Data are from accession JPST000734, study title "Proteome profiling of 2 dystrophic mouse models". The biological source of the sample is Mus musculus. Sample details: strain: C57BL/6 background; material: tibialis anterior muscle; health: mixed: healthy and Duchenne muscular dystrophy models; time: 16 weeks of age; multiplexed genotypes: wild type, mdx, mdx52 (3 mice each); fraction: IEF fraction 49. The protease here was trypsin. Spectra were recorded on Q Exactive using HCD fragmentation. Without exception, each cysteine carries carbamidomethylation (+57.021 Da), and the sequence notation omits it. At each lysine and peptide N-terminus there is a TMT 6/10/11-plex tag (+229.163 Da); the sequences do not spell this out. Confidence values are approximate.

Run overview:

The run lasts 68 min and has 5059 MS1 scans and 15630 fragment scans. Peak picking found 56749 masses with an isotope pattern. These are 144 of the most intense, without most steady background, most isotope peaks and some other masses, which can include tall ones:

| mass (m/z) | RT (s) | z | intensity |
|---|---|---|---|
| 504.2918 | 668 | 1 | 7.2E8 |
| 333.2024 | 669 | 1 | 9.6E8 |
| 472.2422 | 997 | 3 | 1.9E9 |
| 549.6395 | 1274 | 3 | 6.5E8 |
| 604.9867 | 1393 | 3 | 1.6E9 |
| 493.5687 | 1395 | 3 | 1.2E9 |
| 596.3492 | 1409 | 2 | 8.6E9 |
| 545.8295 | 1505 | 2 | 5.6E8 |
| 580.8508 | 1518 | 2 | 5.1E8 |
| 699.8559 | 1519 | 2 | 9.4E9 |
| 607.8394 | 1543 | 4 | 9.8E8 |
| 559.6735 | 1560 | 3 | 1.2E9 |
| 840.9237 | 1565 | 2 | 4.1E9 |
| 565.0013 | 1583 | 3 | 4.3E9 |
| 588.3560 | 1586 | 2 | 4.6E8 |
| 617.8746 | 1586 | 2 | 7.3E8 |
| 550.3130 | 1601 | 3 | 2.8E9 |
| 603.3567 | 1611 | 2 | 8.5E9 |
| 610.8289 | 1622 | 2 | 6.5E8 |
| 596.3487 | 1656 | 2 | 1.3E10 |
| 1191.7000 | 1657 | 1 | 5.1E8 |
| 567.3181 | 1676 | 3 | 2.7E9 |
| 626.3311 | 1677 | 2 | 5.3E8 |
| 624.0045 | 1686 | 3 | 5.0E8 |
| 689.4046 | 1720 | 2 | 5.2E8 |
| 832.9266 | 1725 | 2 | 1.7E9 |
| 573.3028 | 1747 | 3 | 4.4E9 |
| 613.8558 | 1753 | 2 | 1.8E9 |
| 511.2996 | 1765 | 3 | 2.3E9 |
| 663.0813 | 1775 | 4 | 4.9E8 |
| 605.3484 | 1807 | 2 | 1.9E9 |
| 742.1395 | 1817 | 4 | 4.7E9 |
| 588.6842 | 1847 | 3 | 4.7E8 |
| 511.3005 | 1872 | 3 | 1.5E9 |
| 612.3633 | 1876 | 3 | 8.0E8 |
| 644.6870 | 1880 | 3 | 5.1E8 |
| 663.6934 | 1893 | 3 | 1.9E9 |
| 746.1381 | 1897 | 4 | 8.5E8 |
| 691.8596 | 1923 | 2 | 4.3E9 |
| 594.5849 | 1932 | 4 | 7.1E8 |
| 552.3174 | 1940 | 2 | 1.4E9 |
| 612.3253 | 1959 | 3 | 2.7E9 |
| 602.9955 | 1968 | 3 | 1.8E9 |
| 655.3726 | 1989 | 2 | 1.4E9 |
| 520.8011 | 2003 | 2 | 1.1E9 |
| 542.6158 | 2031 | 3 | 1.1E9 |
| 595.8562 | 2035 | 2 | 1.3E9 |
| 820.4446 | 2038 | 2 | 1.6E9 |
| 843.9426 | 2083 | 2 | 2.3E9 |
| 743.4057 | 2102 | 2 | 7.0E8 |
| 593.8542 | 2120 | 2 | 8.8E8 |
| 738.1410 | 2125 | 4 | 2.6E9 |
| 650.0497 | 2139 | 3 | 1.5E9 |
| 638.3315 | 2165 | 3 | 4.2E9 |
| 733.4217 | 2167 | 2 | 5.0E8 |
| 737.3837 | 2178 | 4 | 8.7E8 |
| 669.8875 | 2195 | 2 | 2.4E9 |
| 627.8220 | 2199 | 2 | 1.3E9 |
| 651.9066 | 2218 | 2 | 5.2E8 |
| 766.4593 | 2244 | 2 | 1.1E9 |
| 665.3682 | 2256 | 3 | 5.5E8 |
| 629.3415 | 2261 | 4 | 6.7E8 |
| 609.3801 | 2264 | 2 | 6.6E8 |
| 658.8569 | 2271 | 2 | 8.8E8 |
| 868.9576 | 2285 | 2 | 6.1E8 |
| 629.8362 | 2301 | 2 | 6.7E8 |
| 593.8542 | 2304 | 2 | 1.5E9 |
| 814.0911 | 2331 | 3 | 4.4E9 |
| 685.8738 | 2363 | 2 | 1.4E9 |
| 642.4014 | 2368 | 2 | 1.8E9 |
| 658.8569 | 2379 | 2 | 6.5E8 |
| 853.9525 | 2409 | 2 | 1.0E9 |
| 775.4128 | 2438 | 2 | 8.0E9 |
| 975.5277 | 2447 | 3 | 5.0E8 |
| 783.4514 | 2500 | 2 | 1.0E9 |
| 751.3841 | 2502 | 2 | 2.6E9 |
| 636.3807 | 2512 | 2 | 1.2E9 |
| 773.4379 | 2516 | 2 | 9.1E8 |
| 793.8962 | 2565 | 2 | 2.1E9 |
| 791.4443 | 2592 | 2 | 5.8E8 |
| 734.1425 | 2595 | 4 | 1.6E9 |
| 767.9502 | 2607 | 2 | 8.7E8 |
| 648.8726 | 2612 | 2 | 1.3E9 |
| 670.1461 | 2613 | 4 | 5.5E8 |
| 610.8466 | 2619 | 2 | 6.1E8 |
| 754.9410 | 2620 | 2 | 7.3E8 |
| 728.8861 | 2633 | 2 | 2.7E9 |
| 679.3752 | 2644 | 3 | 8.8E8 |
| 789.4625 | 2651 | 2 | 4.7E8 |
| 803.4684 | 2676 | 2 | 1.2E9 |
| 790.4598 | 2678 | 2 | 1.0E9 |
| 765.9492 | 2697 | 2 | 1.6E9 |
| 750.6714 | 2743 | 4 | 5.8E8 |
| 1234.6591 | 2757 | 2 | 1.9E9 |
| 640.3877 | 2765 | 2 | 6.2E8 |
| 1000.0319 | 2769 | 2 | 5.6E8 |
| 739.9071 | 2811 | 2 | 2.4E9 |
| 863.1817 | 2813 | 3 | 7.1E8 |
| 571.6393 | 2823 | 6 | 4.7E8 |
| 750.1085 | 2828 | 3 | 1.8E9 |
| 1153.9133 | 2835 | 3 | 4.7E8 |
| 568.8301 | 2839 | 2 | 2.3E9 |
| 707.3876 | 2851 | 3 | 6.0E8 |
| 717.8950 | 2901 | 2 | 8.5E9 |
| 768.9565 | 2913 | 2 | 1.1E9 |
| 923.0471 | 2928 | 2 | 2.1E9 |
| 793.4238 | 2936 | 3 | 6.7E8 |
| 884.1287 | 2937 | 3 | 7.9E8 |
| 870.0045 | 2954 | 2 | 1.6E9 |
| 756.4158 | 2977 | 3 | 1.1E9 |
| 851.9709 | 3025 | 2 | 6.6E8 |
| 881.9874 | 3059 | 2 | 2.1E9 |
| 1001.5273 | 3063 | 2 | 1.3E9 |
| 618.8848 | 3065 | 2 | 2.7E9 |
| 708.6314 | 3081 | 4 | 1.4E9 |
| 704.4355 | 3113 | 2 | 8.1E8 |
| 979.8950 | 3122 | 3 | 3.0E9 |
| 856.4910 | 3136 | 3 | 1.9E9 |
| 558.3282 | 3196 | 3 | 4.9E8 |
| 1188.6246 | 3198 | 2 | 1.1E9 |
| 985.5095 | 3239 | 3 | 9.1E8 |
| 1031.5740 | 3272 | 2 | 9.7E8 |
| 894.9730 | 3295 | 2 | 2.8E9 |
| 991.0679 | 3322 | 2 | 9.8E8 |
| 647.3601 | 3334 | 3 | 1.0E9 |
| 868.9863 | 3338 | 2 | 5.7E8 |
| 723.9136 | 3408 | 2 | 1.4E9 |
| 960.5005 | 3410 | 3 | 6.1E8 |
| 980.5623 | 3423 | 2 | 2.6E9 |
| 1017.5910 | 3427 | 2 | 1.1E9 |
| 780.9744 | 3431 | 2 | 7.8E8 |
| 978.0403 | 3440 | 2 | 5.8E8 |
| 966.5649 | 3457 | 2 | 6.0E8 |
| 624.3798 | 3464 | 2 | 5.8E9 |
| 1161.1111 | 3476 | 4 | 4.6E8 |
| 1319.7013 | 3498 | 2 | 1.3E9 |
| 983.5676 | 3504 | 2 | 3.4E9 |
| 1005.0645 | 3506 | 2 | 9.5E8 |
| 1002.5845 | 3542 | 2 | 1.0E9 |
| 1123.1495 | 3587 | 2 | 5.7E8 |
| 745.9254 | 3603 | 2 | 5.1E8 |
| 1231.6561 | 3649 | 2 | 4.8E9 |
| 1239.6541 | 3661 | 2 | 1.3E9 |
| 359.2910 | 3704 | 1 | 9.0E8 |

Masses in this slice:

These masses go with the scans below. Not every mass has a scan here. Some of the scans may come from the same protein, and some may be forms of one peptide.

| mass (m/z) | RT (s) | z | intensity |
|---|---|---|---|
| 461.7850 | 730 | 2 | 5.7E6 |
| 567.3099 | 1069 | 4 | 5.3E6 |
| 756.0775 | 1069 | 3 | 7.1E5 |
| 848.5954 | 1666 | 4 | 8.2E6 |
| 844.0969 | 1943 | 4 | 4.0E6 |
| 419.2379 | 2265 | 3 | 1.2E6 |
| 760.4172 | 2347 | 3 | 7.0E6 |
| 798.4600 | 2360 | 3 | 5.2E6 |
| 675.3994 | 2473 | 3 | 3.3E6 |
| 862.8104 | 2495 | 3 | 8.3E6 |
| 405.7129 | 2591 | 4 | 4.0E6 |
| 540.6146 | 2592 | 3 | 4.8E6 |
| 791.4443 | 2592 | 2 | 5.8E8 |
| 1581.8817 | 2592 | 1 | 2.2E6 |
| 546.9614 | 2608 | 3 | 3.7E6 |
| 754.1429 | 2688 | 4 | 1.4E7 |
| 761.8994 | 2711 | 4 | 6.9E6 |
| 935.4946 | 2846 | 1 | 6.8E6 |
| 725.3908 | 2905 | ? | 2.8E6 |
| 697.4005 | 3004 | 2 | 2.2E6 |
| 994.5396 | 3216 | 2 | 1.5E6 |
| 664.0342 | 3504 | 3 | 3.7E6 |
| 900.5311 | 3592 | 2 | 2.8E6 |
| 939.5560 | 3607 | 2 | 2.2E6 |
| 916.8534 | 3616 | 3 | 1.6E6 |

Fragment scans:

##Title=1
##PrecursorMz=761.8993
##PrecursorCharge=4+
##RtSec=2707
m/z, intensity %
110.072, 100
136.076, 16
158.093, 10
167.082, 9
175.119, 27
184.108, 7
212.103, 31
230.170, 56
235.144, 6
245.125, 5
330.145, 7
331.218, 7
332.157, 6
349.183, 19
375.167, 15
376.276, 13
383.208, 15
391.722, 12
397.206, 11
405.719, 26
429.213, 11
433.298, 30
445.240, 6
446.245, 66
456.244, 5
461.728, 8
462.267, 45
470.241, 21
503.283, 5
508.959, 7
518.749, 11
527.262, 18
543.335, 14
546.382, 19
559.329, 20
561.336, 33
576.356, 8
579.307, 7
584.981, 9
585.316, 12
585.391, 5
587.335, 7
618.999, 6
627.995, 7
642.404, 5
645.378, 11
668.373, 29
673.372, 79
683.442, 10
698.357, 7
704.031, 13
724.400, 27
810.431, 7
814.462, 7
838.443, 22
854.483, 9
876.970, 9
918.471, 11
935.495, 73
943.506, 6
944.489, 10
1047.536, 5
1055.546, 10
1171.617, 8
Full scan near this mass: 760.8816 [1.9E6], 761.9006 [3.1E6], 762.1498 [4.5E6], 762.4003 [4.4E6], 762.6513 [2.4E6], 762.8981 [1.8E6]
First choice: none found

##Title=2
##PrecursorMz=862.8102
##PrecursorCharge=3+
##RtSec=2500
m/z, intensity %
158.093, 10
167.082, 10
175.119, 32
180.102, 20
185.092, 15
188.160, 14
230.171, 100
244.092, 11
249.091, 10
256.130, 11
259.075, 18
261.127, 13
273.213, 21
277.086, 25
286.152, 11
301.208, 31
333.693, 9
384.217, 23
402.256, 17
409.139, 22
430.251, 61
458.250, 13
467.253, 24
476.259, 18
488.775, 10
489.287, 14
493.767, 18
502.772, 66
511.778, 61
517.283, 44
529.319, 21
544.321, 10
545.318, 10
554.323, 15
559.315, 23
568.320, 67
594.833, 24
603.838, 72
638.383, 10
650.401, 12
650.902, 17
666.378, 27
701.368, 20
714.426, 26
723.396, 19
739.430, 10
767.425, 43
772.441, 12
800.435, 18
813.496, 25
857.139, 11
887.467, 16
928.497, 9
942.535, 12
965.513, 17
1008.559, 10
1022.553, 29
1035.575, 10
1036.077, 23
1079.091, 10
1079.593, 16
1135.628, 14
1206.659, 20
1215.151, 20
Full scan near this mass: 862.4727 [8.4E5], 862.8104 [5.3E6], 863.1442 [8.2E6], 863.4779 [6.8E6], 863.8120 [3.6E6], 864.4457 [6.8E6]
First choice: AESPSVQTEEKEVGLLQQR
Assignment confidence: high
Source protein: Cell cycle progression protein 1 (Ccpg1, Q640L3)
Peak assignments: 158.093 y1-NH3+, 175.119 y1+, 230.171 intact tag, 273.213 a1+, 286.152 y2-NH3+, 301.208 b1+, 402.256 a2+, 430.251 b2+, 489.287 a3+, 517.283 b3+, 544.321 y4+, 650.401 y9++, 650.902 y9++ isotope, 701.368 b5+, 714.426 y6+, 772.441 a6+, 800.435 b6+, 813.496 y7+, 857.139 p-NH3+++, 887.467 b12++, 928.497 b7+, 942.535 y8+, 965.513 b14++, 1035.575 y16++, 1036.077 y16++ isotope, 1079.091 y17++, 1079.593 y17++ isotope, 1206.659 b18++

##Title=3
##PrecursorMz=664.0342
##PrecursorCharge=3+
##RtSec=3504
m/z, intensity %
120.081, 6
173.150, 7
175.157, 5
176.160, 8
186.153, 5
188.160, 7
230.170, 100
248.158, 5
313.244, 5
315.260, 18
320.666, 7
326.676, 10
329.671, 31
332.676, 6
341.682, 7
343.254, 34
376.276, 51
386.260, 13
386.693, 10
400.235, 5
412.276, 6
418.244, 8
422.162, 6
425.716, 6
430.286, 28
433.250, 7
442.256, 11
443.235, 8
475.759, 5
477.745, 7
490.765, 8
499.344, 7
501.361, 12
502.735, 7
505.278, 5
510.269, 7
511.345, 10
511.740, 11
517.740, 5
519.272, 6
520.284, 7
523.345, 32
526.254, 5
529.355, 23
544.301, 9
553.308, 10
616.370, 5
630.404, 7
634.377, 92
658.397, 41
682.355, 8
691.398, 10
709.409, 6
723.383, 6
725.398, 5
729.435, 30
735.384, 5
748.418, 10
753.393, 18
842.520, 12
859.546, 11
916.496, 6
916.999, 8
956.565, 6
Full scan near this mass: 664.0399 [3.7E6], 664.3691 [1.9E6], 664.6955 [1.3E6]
First choice: none found

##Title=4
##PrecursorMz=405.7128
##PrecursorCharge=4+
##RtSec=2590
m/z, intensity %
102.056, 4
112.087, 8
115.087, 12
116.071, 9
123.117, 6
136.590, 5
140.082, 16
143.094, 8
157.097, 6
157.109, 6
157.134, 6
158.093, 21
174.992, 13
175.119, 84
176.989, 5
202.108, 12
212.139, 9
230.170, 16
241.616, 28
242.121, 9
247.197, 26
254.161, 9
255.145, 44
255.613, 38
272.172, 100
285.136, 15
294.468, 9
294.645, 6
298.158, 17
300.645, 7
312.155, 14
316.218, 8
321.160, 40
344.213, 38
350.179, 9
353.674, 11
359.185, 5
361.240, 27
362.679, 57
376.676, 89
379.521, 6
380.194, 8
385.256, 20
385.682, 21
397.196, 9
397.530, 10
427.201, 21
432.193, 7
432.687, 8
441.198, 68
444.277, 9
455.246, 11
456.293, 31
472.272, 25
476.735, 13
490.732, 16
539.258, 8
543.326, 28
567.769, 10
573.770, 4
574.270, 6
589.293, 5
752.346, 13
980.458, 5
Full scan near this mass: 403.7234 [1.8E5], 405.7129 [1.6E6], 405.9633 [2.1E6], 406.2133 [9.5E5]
First choice: NQLEEVPSALPR with a calcium ion in place of two protons (+37.947 Da); the site is not settled
Assignment confidence: fairly high
Source protein: Prolargin (Prelp, Q9JK53)
Peak assignments: 102.056 immonium E, 112.087 immonium R-NH3, 136.590 y2++, 157.109 y1-H2O+, 158.093 y1-NH3+, 175.119 y1+, 230.170 intact tag, 254.161 y2-H2O+, 255.145 y2-NH3+, 272.172 y2+, 316.218 a1+, 344.213 b1+, 385.256 y3+, 444.277 a2+, 455.246 b2-NH3+, 456.293 y4+, 472.272 b2+, 543.326 y5+, 752.346 b4+, 980.458 b6+

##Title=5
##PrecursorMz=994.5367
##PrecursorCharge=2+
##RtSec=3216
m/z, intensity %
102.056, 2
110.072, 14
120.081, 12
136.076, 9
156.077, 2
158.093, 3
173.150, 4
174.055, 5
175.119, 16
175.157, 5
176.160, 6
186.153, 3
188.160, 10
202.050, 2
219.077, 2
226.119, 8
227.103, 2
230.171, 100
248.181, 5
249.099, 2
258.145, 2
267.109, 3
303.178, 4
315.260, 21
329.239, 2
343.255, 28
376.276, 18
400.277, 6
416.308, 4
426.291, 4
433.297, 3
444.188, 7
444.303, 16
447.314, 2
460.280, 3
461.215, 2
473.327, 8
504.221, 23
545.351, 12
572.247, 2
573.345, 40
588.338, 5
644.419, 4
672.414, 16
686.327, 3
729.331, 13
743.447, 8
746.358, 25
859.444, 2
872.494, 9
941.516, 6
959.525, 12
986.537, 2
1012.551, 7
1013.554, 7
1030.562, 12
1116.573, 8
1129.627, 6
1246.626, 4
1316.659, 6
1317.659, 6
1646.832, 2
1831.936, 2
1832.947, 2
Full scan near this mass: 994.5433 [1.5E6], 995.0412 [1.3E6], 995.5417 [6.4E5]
First choice: LTEVAESAVIPQW(+31.99)QR
Assignment confidence: fairly high
Source protein: Alanine--tRNA ligase, mitochondrial (Aars2, Q14CH7)
Peak assignments: 102.056 immonium E, 158.093 y1-NH3+, 175.119 y1+, 226.119 PQ internal, 230.171 intact tag, 258.145 SAV internal, 303.178 y2+, 315.260 a1+, 343.255 b1+, 416.308 a2+, 426.291 b2-H2O+, 444.188 PQW(+31.99) internal, 444.303 b2+, 504.221 y3-NH3+, 545.351 a3+, 572.247 PQW(+31.99)Q internal, 573.345 b3+, 644.419 a4+, 672.414 b4+, 729.331 y5-NH3+, 743.447 b5+, 746.358 y5+, 859.444 y6+, 872.494 b6+, 941.516 b7-H2O+, 959.525 b7+, 1012.551 b8-H2O+, 1013.554 b8-H2O+ isotope, 1030.562 b8+, 1116.573 y9+, 1129.627 b9+, 1316.659 y11+, 1317.659 y11+ isotope

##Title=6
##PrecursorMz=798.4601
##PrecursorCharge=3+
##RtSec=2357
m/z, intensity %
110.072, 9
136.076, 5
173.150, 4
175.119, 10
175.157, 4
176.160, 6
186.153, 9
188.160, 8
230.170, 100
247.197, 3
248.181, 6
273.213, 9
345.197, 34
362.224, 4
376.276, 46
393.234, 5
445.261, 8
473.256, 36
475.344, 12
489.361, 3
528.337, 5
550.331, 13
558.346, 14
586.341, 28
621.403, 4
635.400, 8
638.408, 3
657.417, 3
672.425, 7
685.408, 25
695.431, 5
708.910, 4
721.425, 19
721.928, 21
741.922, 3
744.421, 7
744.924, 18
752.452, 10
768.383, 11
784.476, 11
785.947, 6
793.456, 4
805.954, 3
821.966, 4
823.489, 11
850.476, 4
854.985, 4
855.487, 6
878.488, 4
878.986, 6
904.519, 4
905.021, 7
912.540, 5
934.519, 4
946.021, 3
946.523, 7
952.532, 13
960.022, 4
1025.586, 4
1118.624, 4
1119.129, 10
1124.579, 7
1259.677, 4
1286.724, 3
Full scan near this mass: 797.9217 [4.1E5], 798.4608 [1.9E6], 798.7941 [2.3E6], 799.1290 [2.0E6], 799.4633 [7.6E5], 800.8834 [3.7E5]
First choice: DQIVVQKGDEAGGYVK
Assignment confidence: high
Source protein: SH3 and cysteine-rich domain-containing protein 3 (Stac3, Q8BZ71)
Peak assignments: 136.076 immonium Y, 230.170 intact tag, 345.197 b1+, 376.276 y1+, 445.261 a2+, 473.256 b2+, 475.344 y2+, 558.346 a3+, 586.341 b3+, 635.400 b7++, 638.408 y3+, 657.417 a4+, 685.408 b4+, 695.431 y4+, 721.425 b9++, 721.928 b9++ isotope, 752.452 y5+, 784.476 b5+, 785.947 b10++, 823.489 y6+, 854.985 y12++, 855.487 y12++ isotope, 878.488 b13++, 878.986 b13++ isotope, 904.519 y13++, 905.021 y13++ isotope, 912.540 b6+, 934.519 y7-H2O+, 952.532 y7+, 960.022 b14++, 1124.579 y9+

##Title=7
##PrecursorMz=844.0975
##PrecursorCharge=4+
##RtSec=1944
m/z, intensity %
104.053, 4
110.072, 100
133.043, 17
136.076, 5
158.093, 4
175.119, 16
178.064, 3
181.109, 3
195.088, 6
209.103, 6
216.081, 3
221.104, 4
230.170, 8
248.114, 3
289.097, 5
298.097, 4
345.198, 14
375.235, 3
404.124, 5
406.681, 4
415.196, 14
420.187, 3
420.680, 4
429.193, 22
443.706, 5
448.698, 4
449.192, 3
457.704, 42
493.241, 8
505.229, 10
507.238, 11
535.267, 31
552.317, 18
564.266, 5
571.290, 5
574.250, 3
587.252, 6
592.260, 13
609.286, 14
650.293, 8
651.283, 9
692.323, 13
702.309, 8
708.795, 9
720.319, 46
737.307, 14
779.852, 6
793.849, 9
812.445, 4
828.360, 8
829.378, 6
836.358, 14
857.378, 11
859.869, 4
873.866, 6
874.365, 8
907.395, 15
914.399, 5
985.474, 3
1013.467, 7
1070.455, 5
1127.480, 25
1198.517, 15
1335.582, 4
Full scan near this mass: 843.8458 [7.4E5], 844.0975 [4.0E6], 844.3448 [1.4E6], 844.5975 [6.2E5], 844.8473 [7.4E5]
First choice: DCSQHGVCQDGLCMCHAGYAGEDCSIR as its M+1 isotope
Assignment confidence: high
Source protein: Tenascin XB (Tnxb, A0A5F8MPH8)
Peak assignments: 104.053 immonium M, 110.072 immonium H, 133.043 immonium C(cam), 136.076 immonium Y, 158.093 y1-NH3+, 175.119 y1+, 181.109 HA-CO internal, 195.088 HG internal, 209.103 HA internal, 230.170 intact tag, 289.097 CQ internal, 298.097 CH internal, 345.198 b1+, 375.235 y3+, 404.124 CQD internal, 420.187 b5-H2O++, 420.680 b5-NH3++, 429.193 b5++, 448.698 b6-H2O++, 449.192 b6-NH3++, 457.704 b6++, 505.229 b2+, 507.238 b7++, 535.267 y4+, 564.266 a3+, 574.250 b3-H2O+, 587.252 b8++, 592.260 b3+, 650.293 y5+, 651.283 b9++, 692.323 a4+, 702.309 b4-H2O+, 708.795 b10++, 720.319 b4+, 737.307 b11++, 793.849 b12++, 829.378 a5+, 836.358 y7+, 857.378 b5+, 873.866 b13++, 874.365 b13++ isotope, 907.395 y8+, 914.399 b6+, 985.474 a7+, 1013.467 b7+, 1070.455 y9+, 1127.480 y10+, 1198.517 y11+, 1335.582 y12+

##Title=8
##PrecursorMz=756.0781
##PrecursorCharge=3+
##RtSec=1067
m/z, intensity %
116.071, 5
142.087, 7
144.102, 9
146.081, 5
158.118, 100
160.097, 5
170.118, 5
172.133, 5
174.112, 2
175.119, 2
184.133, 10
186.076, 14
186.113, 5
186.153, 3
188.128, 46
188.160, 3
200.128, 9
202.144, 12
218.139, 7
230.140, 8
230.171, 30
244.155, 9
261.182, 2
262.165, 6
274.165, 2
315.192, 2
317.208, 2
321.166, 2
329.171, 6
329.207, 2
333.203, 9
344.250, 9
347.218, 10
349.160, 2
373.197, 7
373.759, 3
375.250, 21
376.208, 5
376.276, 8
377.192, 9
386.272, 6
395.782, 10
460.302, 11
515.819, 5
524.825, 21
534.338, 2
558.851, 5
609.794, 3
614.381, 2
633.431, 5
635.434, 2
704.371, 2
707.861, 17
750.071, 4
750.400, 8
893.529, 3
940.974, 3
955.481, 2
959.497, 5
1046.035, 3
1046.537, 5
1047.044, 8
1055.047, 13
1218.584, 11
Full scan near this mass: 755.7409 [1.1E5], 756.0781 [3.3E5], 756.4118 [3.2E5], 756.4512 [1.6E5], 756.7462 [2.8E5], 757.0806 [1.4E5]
First choice: RVESEESGDEEGKK
Assignment confidence: high
Source protein: Protein phosphatase 1 regulatory subunit 7 (Ppp1r7, Q3UM45)
Peak assignments: 230.171 intact tag, 376.276 y1+, 386.272 b1+, 395.782 y3++, 460.302 y4++, 515.819 y5-H2O++, 524.825 y5++, 609.794 b9++, 614.381 b3+, 750.071 p-H2O+++, 750.400 p-NH3+++, 940.974 y13++, 959.497 b6+, 1046.537 b7+, 1218.584 b9+

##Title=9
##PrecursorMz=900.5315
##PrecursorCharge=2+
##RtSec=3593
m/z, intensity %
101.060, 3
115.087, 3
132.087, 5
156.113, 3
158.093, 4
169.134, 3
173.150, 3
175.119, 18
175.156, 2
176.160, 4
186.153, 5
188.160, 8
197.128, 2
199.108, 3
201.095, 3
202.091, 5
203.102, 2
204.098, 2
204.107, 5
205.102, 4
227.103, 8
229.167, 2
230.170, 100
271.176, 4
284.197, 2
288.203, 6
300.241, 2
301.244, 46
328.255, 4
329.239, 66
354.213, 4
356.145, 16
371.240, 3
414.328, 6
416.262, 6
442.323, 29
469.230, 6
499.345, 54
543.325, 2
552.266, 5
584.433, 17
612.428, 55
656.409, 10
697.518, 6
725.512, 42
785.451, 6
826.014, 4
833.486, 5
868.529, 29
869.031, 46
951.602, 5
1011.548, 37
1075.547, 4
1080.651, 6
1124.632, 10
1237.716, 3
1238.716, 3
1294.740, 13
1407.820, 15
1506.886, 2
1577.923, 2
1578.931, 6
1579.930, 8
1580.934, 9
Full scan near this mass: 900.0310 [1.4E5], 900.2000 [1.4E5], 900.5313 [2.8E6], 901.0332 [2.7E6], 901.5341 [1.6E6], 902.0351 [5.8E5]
First choice: VLGLLPEEITAM(+15.99)LR
Assignment confidence: high
Source protein: Myosin-14 (Myh14, Q6URW6)
Peak assignments: 158.093 y1-NH3+, 175.119 y1+, 199.108 PE-CO internal, 227.103 PE internal, 230.170 intact tag, 271.176 y2-NH3+, 284.197 LGL internal, 288.203 y2+, 301.244 a1+, 329.239 b1+, 356.145 PEE internal, 371.240 y3-CH4SO+, 414.328 a2+, 442.323 b2+, 469.230 LPEE internal, 499.345 b3+, 543.325 y5-CH4SO+, 584.433 a4+, 612.428 b4+, 656.409 y6-CH4SO+, 697.518 a5+, 725.512 b5+, 785.451 y7-CH4SO+, 868.529 p-CH4SO++, 869.031 p-CH4SO++ isotope, 951.602 b7+, 1011.548 y9-CH4SO+, 1075.547 y9+, 1080.651 b8+, 1124.632 y10-CH4SO+, 1237.716 y11-CH4SO+, 1238.716 y11-CH4SO+ isotope, 1294.740 y12-CH4SO+, 1407.820 y13-CH4SO+

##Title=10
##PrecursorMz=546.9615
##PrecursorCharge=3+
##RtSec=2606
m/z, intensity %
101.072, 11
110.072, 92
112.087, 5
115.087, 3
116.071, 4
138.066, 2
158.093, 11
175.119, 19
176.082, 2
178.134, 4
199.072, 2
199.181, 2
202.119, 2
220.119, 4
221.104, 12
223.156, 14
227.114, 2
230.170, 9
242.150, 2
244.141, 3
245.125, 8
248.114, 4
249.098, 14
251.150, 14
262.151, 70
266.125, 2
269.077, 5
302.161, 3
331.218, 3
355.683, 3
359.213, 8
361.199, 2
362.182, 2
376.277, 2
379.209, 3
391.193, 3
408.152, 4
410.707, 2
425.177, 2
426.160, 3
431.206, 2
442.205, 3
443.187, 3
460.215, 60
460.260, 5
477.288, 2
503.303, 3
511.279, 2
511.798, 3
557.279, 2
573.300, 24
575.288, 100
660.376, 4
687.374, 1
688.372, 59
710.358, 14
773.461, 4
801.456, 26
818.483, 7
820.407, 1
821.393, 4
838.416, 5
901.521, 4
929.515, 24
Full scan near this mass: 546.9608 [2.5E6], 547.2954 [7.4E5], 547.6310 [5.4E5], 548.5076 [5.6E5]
First choice: ETDLLQHLS(-18.01)ESR
Assignment confidence: fairly high
Source protein: Carnitine O-palmitoyltransferase 1, muscle isoform (Cpt1b, Q924X2)
Peak assignments: 101.072 immonium Q, 110.072 immonium H, 112.087 immonium R-NH3, 158.093 y1-NH3+, 175.119 y1+, 199.072 S(-18.01)E internal, 223.156 HL-CO internal, 230.170 intact tag, 242.150 LQ internal, 244.141 y2-H2O+, 245.125 y2-NH3+, 251.150 HL internal, 262.151 y2+, 266.125 QH internal, 331.218 a1+, 355.683 y6++, 359.213 b1+, 379.209 LQH internal, 391.193 y3+, 410.707 y7-H2O++, 442.205 y4-H2O+, 443.187 y4-NH3+, 460.215 y4+, 460.260 b2+, 557.279 b3-H2O+, 573.300 y5+, 575.288 b3+, 660.376 a4+, 688.372 b4+, 710.358 y6+, 773.461 a5+, 801.456 b5+, 820.407 y7-H2O+, 821.393 y7-NH3+, 838.416 y7+, 901.521 a6+, 929.515 b6+

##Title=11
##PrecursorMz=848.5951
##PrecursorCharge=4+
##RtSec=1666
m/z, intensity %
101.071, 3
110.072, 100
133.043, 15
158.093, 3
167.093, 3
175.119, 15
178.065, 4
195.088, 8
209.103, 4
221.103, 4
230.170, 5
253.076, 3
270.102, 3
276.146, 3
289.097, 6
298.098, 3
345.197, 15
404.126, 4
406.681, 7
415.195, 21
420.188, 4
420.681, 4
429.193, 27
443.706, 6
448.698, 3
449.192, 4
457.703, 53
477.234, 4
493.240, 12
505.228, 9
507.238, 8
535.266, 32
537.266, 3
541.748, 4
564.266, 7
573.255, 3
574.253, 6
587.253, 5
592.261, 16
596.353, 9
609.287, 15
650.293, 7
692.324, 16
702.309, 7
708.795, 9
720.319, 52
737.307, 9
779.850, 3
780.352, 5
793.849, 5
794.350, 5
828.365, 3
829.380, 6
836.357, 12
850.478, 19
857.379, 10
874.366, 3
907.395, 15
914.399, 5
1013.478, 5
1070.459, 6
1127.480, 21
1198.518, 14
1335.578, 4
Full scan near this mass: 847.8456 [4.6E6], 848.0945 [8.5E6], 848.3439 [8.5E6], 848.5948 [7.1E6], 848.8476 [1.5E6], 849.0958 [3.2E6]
First choice: DCSQHGVCQDGLCM(+15.99)CHAGYAGEDCSIR as its M+3 isotope
Assignment confidence: high
Source protein: Tenascin XB (Tnxb, A0A5F8MPH8)
Peak assignments: 101.071 immonium Q, 110.072 immonium H, 133.043 immonium C(cam), 158.093 y1-NH3+, 167.093 HG-CO internal, 175.119 y1+, 195.088 HG internal, 209.103 HA internal, 230.170 intact tag, 270.102 CH-CO internal, 289.097 CQ internal, 298.098 CH internal, 345.197 b1+, 404.126 CQD internal, 420.188 b5-H2O++, 420.681 b5-NH3++, 429.193 b5++, 448.698 b6-H2O++, 449.192 b6-NH3++, 457.703 b6++, 477.234 a2+, 505.228 b2+, 507.238 b7++, 535.266 y4+, 564.266 a3+, 574.253 b3-H2O+, 587.253 b8++, 592.261 b3+, 650.293 y5+, 692.324 a4+, 702.309 b4-H2O+, 708.795 b10++, 720.319 b4+, 737.307 b11++, 793.849 b12++, 794.350 b12++ isotope, 829.380 a5+, 836.357 y7+, 857.379 b5+, 907.395 y8+, 914.399 b6+, 1013.478 b7+, 1070.459 y9+, 1127.480 y10+, 1198.518 y11+, 1335.578 y12+

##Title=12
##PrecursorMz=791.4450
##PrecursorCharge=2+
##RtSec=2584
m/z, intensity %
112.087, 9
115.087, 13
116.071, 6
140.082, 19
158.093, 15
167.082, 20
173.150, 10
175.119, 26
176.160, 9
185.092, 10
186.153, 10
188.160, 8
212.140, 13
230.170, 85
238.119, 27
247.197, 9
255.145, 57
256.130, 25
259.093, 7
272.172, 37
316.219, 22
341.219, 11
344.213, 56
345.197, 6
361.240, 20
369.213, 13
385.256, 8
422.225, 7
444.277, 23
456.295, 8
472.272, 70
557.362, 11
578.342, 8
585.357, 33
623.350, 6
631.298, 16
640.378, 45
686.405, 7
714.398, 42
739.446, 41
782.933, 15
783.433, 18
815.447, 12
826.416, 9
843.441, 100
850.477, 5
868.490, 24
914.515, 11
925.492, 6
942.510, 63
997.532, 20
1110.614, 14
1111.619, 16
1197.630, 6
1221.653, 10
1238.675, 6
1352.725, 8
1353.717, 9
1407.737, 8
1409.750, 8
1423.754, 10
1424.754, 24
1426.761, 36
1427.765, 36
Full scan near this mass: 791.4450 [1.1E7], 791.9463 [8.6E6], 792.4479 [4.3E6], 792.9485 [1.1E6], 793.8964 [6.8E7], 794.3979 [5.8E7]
Relative to scan 4, this peptide measures about 37.95 Da lighter. The peaks in common include that scan's b1+, b2+, y1+, y2+, y3+ and y4+. Shifted by that mass: scan 4's b4+ to 714.398, b6+ to 942.510.
First choice: NQLEEVPSALPR
Assignment confidence: high
Source protein: Prolargin (Prelp, Q9JK53)
Peak assignments: 112.087 immonium R-NH3, 158.093 y1-NH3+, 167.082 PS-H2O internal, 175.119 y1+, 185.092 PS internal, 230.170 intact tag, 238.119 PSA-H2O internal, 255.145 y2-NH3+, 256.130 PSA internal, 259.093 EE internal, 272.172 y2+, 316.219 a1+, 344.213 b1+, 369.213 PSAL internal, 385.256 y3+, 444.277 a2+, 456.295 y4+, 472.272 b2+, 557.362 a3+, 585.357 b3+, 623.350 y6-NH3+, 640.378 y6+, 686.405 a4+, 714.398 b4+, 739.446 y7+, 782.933 p-NH3++, 783.433 p-NH3++ isotope, 815.447 a5+, 826.416 b5-NH3+, 843.441 b5+, 850.477 y8-H2O+, 868.490 y8+, 914.515 a6+, 925.492 b6-NH3+, 942.510 b6+, 997.532 y9+, 1110.614 y10+, 1111.619 y10+ isotope, 1197.630 b9+, 1221.653 y11-NH3+, 1238.675 y11+

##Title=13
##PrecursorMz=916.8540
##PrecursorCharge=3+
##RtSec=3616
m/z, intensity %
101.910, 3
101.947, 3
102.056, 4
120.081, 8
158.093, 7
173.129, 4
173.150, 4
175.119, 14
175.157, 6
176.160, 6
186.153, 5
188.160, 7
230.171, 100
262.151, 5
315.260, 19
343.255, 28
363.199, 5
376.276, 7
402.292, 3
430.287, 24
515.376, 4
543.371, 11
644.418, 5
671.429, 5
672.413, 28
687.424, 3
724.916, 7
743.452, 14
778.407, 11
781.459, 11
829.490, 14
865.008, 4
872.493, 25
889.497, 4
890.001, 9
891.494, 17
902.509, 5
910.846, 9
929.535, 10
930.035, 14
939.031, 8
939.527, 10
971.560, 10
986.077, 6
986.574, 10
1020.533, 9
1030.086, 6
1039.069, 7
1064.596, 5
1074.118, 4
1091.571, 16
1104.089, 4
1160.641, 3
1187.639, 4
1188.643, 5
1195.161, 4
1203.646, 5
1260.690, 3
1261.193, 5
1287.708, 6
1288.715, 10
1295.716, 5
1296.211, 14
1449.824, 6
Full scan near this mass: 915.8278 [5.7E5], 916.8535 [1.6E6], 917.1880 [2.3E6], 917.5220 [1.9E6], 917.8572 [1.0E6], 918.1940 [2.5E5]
First choice: LSLEAEVSELKAELSSLQTSR
Assignment confidence: high
Source protein: Myosin-14 (Myh14, Q6URW6)
Peak assignments: 102.056 immonium E, 158.093 y1-NH3+, 175.119 y1+, 230.171 intact tag, 262.151 y2+, 315.260 a1+, 343.255 b1+, 363.199 y3+, 402.292 a2+, 430.287 b2+, 515.376 a3+, 543.371 b3+, 644.418 a4+, 671.429 ELKA internal, 672.413 b4+, 687.424 SELK internal, 724.916 y11++, 743.452 b5+, 778.407 y7+, 781.459 y12++, 829.490 b11++, 865.008 b12++, 872.493 b6+, 889.497 y14++, 890.001 y14++ isotope, 891.494 y8+, 910.846 p-H2O+++, 929.535 b13++, 930.035 y15-H2O++, 939.031 y15++, 939.527 y15++ isotope, 971.560 b7+, 986.077 b14++, 986.574 b14++ isotope, 1020.533 y9+, 1039.069 y17++, 1064.596 b16-NH3++, 1091.571 y10+, 1187.639 b9+, 1188.643 b9+ isotope, 1203.646 y20++, 1287.708 b20++

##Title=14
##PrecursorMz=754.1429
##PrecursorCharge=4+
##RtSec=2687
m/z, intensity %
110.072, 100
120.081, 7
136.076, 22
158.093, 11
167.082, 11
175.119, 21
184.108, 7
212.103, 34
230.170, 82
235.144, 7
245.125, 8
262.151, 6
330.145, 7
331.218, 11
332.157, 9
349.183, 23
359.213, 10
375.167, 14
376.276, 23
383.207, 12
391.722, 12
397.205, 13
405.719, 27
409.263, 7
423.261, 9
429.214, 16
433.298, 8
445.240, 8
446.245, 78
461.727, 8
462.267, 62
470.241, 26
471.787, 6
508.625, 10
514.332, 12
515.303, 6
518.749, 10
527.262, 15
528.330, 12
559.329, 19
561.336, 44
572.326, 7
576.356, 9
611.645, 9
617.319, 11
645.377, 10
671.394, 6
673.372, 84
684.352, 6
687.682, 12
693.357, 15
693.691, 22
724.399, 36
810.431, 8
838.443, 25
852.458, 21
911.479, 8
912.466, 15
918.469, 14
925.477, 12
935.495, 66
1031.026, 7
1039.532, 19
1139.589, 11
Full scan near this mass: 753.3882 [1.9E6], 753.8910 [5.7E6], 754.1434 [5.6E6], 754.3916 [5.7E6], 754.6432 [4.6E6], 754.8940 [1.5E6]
First choice: no reliable match

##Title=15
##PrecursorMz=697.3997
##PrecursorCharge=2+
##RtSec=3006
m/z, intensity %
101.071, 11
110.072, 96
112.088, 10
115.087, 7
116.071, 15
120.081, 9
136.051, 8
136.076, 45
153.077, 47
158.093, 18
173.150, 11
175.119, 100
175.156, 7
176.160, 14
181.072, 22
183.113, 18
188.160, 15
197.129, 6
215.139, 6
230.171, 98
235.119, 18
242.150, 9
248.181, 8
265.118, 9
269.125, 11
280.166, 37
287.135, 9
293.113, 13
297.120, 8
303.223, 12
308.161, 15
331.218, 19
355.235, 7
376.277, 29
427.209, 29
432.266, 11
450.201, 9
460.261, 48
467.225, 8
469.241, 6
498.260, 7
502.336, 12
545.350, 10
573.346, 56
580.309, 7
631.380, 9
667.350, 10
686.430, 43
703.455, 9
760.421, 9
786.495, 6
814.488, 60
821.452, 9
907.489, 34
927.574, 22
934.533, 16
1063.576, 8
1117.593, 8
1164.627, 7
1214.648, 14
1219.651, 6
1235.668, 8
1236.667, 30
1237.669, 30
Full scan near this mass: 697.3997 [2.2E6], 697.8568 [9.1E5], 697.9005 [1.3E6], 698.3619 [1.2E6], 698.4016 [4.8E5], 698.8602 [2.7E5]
First choice: TELLQLYER
Assignment confidence: high
Source protein: Telomerase-binding protein EST1A (Smg6, P61406)
Peak assignments: 101.071 immonium Q, 112.088 immonium R-NH3, 136.076 immonium Y, 158.093 y1-NH3+, 175.119 y1+, 230.171 intact tag, 287.135 y2-NH3+, 303.223 a1+, 331.218 b1+, 355.235 LLQ internal, 432.266 a2+, 450.201 y3-NH3+, 460.261 b2+, 467.225 y3+, 545.350 a3+, 573.346 b3+, 580.309 y4+, 686.430 b4+, 786.495 a5+, 814.488 b5+, 821.452 y6+, 927.574 b6+, 934.533 y7+, 1063.576 y8+

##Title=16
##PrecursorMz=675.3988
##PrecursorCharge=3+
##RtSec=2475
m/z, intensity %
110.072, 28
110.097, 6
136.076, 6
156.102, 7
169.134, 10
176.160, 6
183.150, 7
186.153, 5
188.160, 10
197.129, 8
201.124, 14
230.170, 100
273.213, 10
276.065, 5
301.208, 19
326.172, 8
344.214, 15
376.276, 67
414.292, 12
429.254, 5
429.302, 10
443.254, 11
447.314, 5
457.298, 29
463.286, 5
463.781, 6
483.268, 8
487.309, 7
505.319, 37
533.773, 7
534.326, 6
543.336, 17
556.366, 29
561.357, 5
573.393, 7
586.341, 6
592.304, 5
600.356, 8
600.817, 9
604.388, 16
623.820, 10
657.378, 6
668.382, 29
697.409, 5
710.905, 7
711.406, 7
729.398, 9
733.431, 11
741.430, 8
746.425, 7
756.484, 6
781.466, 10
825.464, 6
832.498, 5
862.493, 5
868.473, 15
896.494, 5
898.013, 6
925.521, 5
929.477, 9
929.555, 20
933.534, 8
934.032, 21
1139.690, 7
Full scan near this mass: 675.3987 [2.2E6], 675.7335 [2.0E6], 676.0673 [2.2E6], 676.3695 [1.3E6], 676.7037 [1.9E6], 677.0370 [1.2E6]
First choice: ALEGERPLPVEVEK
Assignment confidence: high
Source protein: Hepatoma-derived growth factor (Hdgf, P51859)
Peak assignments: 230.170 intact tag, 273.213 a1+, 301.208 b1+, 326.172 PVE internal, 376.276 y1+, 414.292 b2+, 443.254 b6++, 483.268 b7-NH3++, 487.309 y2-H2O+, 505.319 y2+, 543.336 b3+, 600.356 b4+, 604.388 y3+, 710.905 b11++, 711.406 b11++ isotope, 729.398 b5+, 733.431 y4+, 741.430 y11++, 832.498 y5+, 862.493 y13++, 868.473 b6-NH3+, 929.555 y6+, 1139.690 y8+

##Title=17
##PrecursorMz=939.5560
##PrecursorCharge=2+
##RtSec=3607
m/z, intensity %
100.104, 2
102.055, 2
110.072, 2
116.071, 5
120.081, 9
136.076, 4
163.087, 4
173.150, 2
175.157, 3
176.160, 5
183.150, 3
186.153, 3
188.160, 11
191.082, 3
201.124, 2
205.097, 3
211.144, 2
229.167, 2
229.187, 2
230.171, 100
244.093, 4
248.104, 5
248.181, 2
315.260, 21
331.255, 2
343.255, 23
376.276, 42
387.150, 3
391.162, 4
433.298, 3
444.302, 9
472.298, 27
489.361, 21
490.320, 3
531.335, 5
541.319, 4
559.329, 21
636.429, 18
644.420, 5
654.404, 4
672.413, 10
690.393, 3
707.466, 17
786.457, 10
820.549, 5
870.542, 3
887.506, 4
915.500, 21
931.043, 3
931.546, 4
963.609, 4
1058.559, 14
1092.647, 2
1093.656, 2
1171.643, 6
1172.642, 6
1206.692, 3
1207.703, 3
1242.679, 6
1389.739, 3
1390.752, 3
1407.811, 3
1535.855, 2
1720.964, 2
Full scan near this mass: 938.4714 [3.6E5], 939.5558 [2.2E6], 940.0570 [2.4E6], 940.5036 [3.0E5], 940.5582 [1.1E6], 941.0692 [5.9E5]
First choice: IESLNEE(+14.02)IAFLK
Assignment confidence: fairly high
Source protein: Desmin (Des, P31001)
Peak assignments: 102.055 immonium E, 120.081 immonium F, 201.124 SL internal, 230.171 intact tag, 244.093 NE internal, 315.260 a1+, 343.255 b1+, 376.276 y1+, 387.150 NEE(+14.02) internal, 444.302 a2+, 472.298 b2+, 489.361 y2+, 531.335 a3+, 541.319 b3-H2O+, 559.329 b3+, 636.429 y3+, 644.420 a4+, 654.404 b4-H2O+, 672.413 b4+, 707.466 y4+, 786.457 b5+, 820.549 y5+, 887.506 a6+, 915.500 b6+, 931.043 p-NH3++, 931.546 p-NH3++ isotope, 963.609 y6+, 1058.559 b7+, 1092.647 y7+, 1093.656 y7+ isotope, 1171.643 b8+, 1172.642 b8+ isotope, 1206.692 y8+, 1207.703 y8+ isotope, 1242.679 b9+, 1389.739 b10+, 1390.752 b10+ isotope, 1535.855 y11+

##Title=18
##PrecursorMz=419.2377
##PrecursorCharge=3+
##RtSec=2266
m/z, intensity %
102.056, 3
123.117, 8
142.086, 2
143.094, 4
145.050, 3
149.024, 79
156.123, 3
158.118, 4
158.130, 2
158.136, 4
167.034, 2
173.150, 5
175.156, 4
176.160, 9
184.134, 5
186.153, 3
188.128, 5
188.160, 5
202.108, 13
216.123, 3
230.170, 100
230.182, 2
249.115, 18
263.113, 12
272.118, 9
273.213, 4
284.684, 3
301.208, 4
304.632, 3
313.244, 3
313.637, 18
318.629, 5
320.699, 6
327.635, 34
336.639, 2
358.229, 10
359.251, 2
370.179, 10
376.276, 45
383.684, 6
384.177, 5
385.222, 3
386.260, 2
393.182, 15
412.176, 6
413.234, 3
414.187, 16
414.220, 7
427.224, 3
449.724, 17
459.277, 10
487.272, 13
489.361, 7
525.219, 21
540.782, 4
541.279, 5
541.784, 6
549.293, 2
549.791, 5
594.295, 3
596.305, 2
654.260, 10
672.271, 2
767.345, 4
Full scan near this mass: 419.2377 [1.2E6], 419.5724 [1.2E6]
First choice: AGEELLK with a calcium ion in place of two protons (+37.947 Da) (unlocalised)
Assignment confidence: fairly high
Source protein: Protein kinase C and casein kinase II substrate protein 3 (Pacsin3, Q99JB8)
Peak assignments: 102.056 immonium E, 230.170 intact tag, 273.213 a1+, 301.208 b1+, 358.229 b2+, 359.251 y1-NH3+, 376.276 y1+, 413.234 p-H2O+++, 489.361 y2+, 525.219 b3+, 654.260 b4+, 767.345 b5+

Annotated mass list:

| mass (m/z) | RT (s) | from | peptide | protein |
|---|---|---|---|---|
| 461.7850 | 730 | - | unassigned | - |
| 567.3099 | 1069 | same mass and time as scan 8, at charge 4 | RVESEESGDEEGKK | Ppp1r7 |
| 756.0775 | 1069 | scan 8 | RVESEESGDEEGKK | Ppp1r7 |
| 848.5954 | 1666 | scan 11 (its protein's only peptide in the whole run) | DCSQHGVCQDGLCM(+15.99)CHAGYAGEDCSIR as its M+3 isotope | Tnxb (rests on one peptide) |
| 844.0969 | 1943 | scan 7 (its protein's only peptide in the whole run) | DCSQHGVCQDGLCMCHAGYAGEDCSIR as its M+1 isotope | Tnxb (rests on one peptide) |
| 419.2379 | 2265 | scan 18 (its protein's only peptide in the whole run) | AGEELLK, carrying a calcium ion in place of two protons (+37.947 Da) at an undetermined site | Pacsin3 (rests on one peptide) |
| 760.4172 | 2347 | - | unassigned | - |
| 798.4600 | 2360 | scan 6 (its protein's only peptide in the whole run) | DQIVVQKGDEAGGYVK | Stac3 (rests on one peptide) |
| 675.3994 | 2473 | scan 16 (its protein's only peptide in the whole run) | ALEGERPLPVEVEK | Hdgf (rests on one peptide) |
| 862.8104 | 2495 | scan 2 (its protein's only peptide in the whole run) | AESPSVQTEEKEVGLLQQR | Ccpg1 (rests on one peptide) |
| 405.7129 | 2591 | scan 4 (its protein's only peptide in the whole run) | NQLEEVPSALPR, carrying a calcium ion in place of two protons (+37.947 Da) at an undetermined site | Prelp (rests on one peptide) |
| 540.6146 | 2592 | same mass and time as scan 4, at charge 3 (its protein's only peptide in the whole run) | NQLEEVPSALPR + a calcium ion in place of two protons (+37.947 Da) (site open) | Prelp (rests on one peptide) |
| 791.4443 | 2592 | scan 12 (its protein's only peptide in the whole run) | NQLEEVPSALPR | Prelp (rests on one peptide) |
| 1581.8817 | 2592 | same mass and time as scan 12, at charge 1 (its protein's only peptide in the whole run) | NQLEEVPSALPR | Prelp (rests on one peptide) |
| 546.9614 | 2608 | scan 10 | ETDLLQHLS(-18.01)ESR | Cpt1b |
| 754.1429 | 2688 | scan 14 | unassigned | - |
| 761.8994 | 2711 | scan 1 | unassigned | - |
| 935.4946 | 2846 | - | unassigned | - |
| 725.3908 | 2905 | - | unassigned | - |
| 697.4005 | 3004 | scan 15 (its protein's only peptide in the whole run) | TELLQLYER | Smg6 (rests on one peptide) |
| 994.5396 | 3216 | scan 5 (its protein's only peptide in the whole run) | LTEVAESAVIPQW(+31.99)QR | Aars2 (rests on one peptide) |
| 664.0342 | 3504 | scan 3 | unassigned | - |
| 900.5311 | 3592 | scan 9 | VLGLLPEEITAM(+15.99)LR | Myh14 |
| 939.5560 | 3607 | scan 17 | IESLNEE(+14.02)IAFLK | Des |
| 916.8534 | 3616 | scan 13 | LSLEAEVSELKAELSSLQTSR | Myh14 |

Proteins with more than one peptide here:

- Scans 9 and 13: 2 peptides of Myosin-14 (Myh14, Q6URW6). These scans cover residues 358-371 and 1248-1268 of its 2000 residues.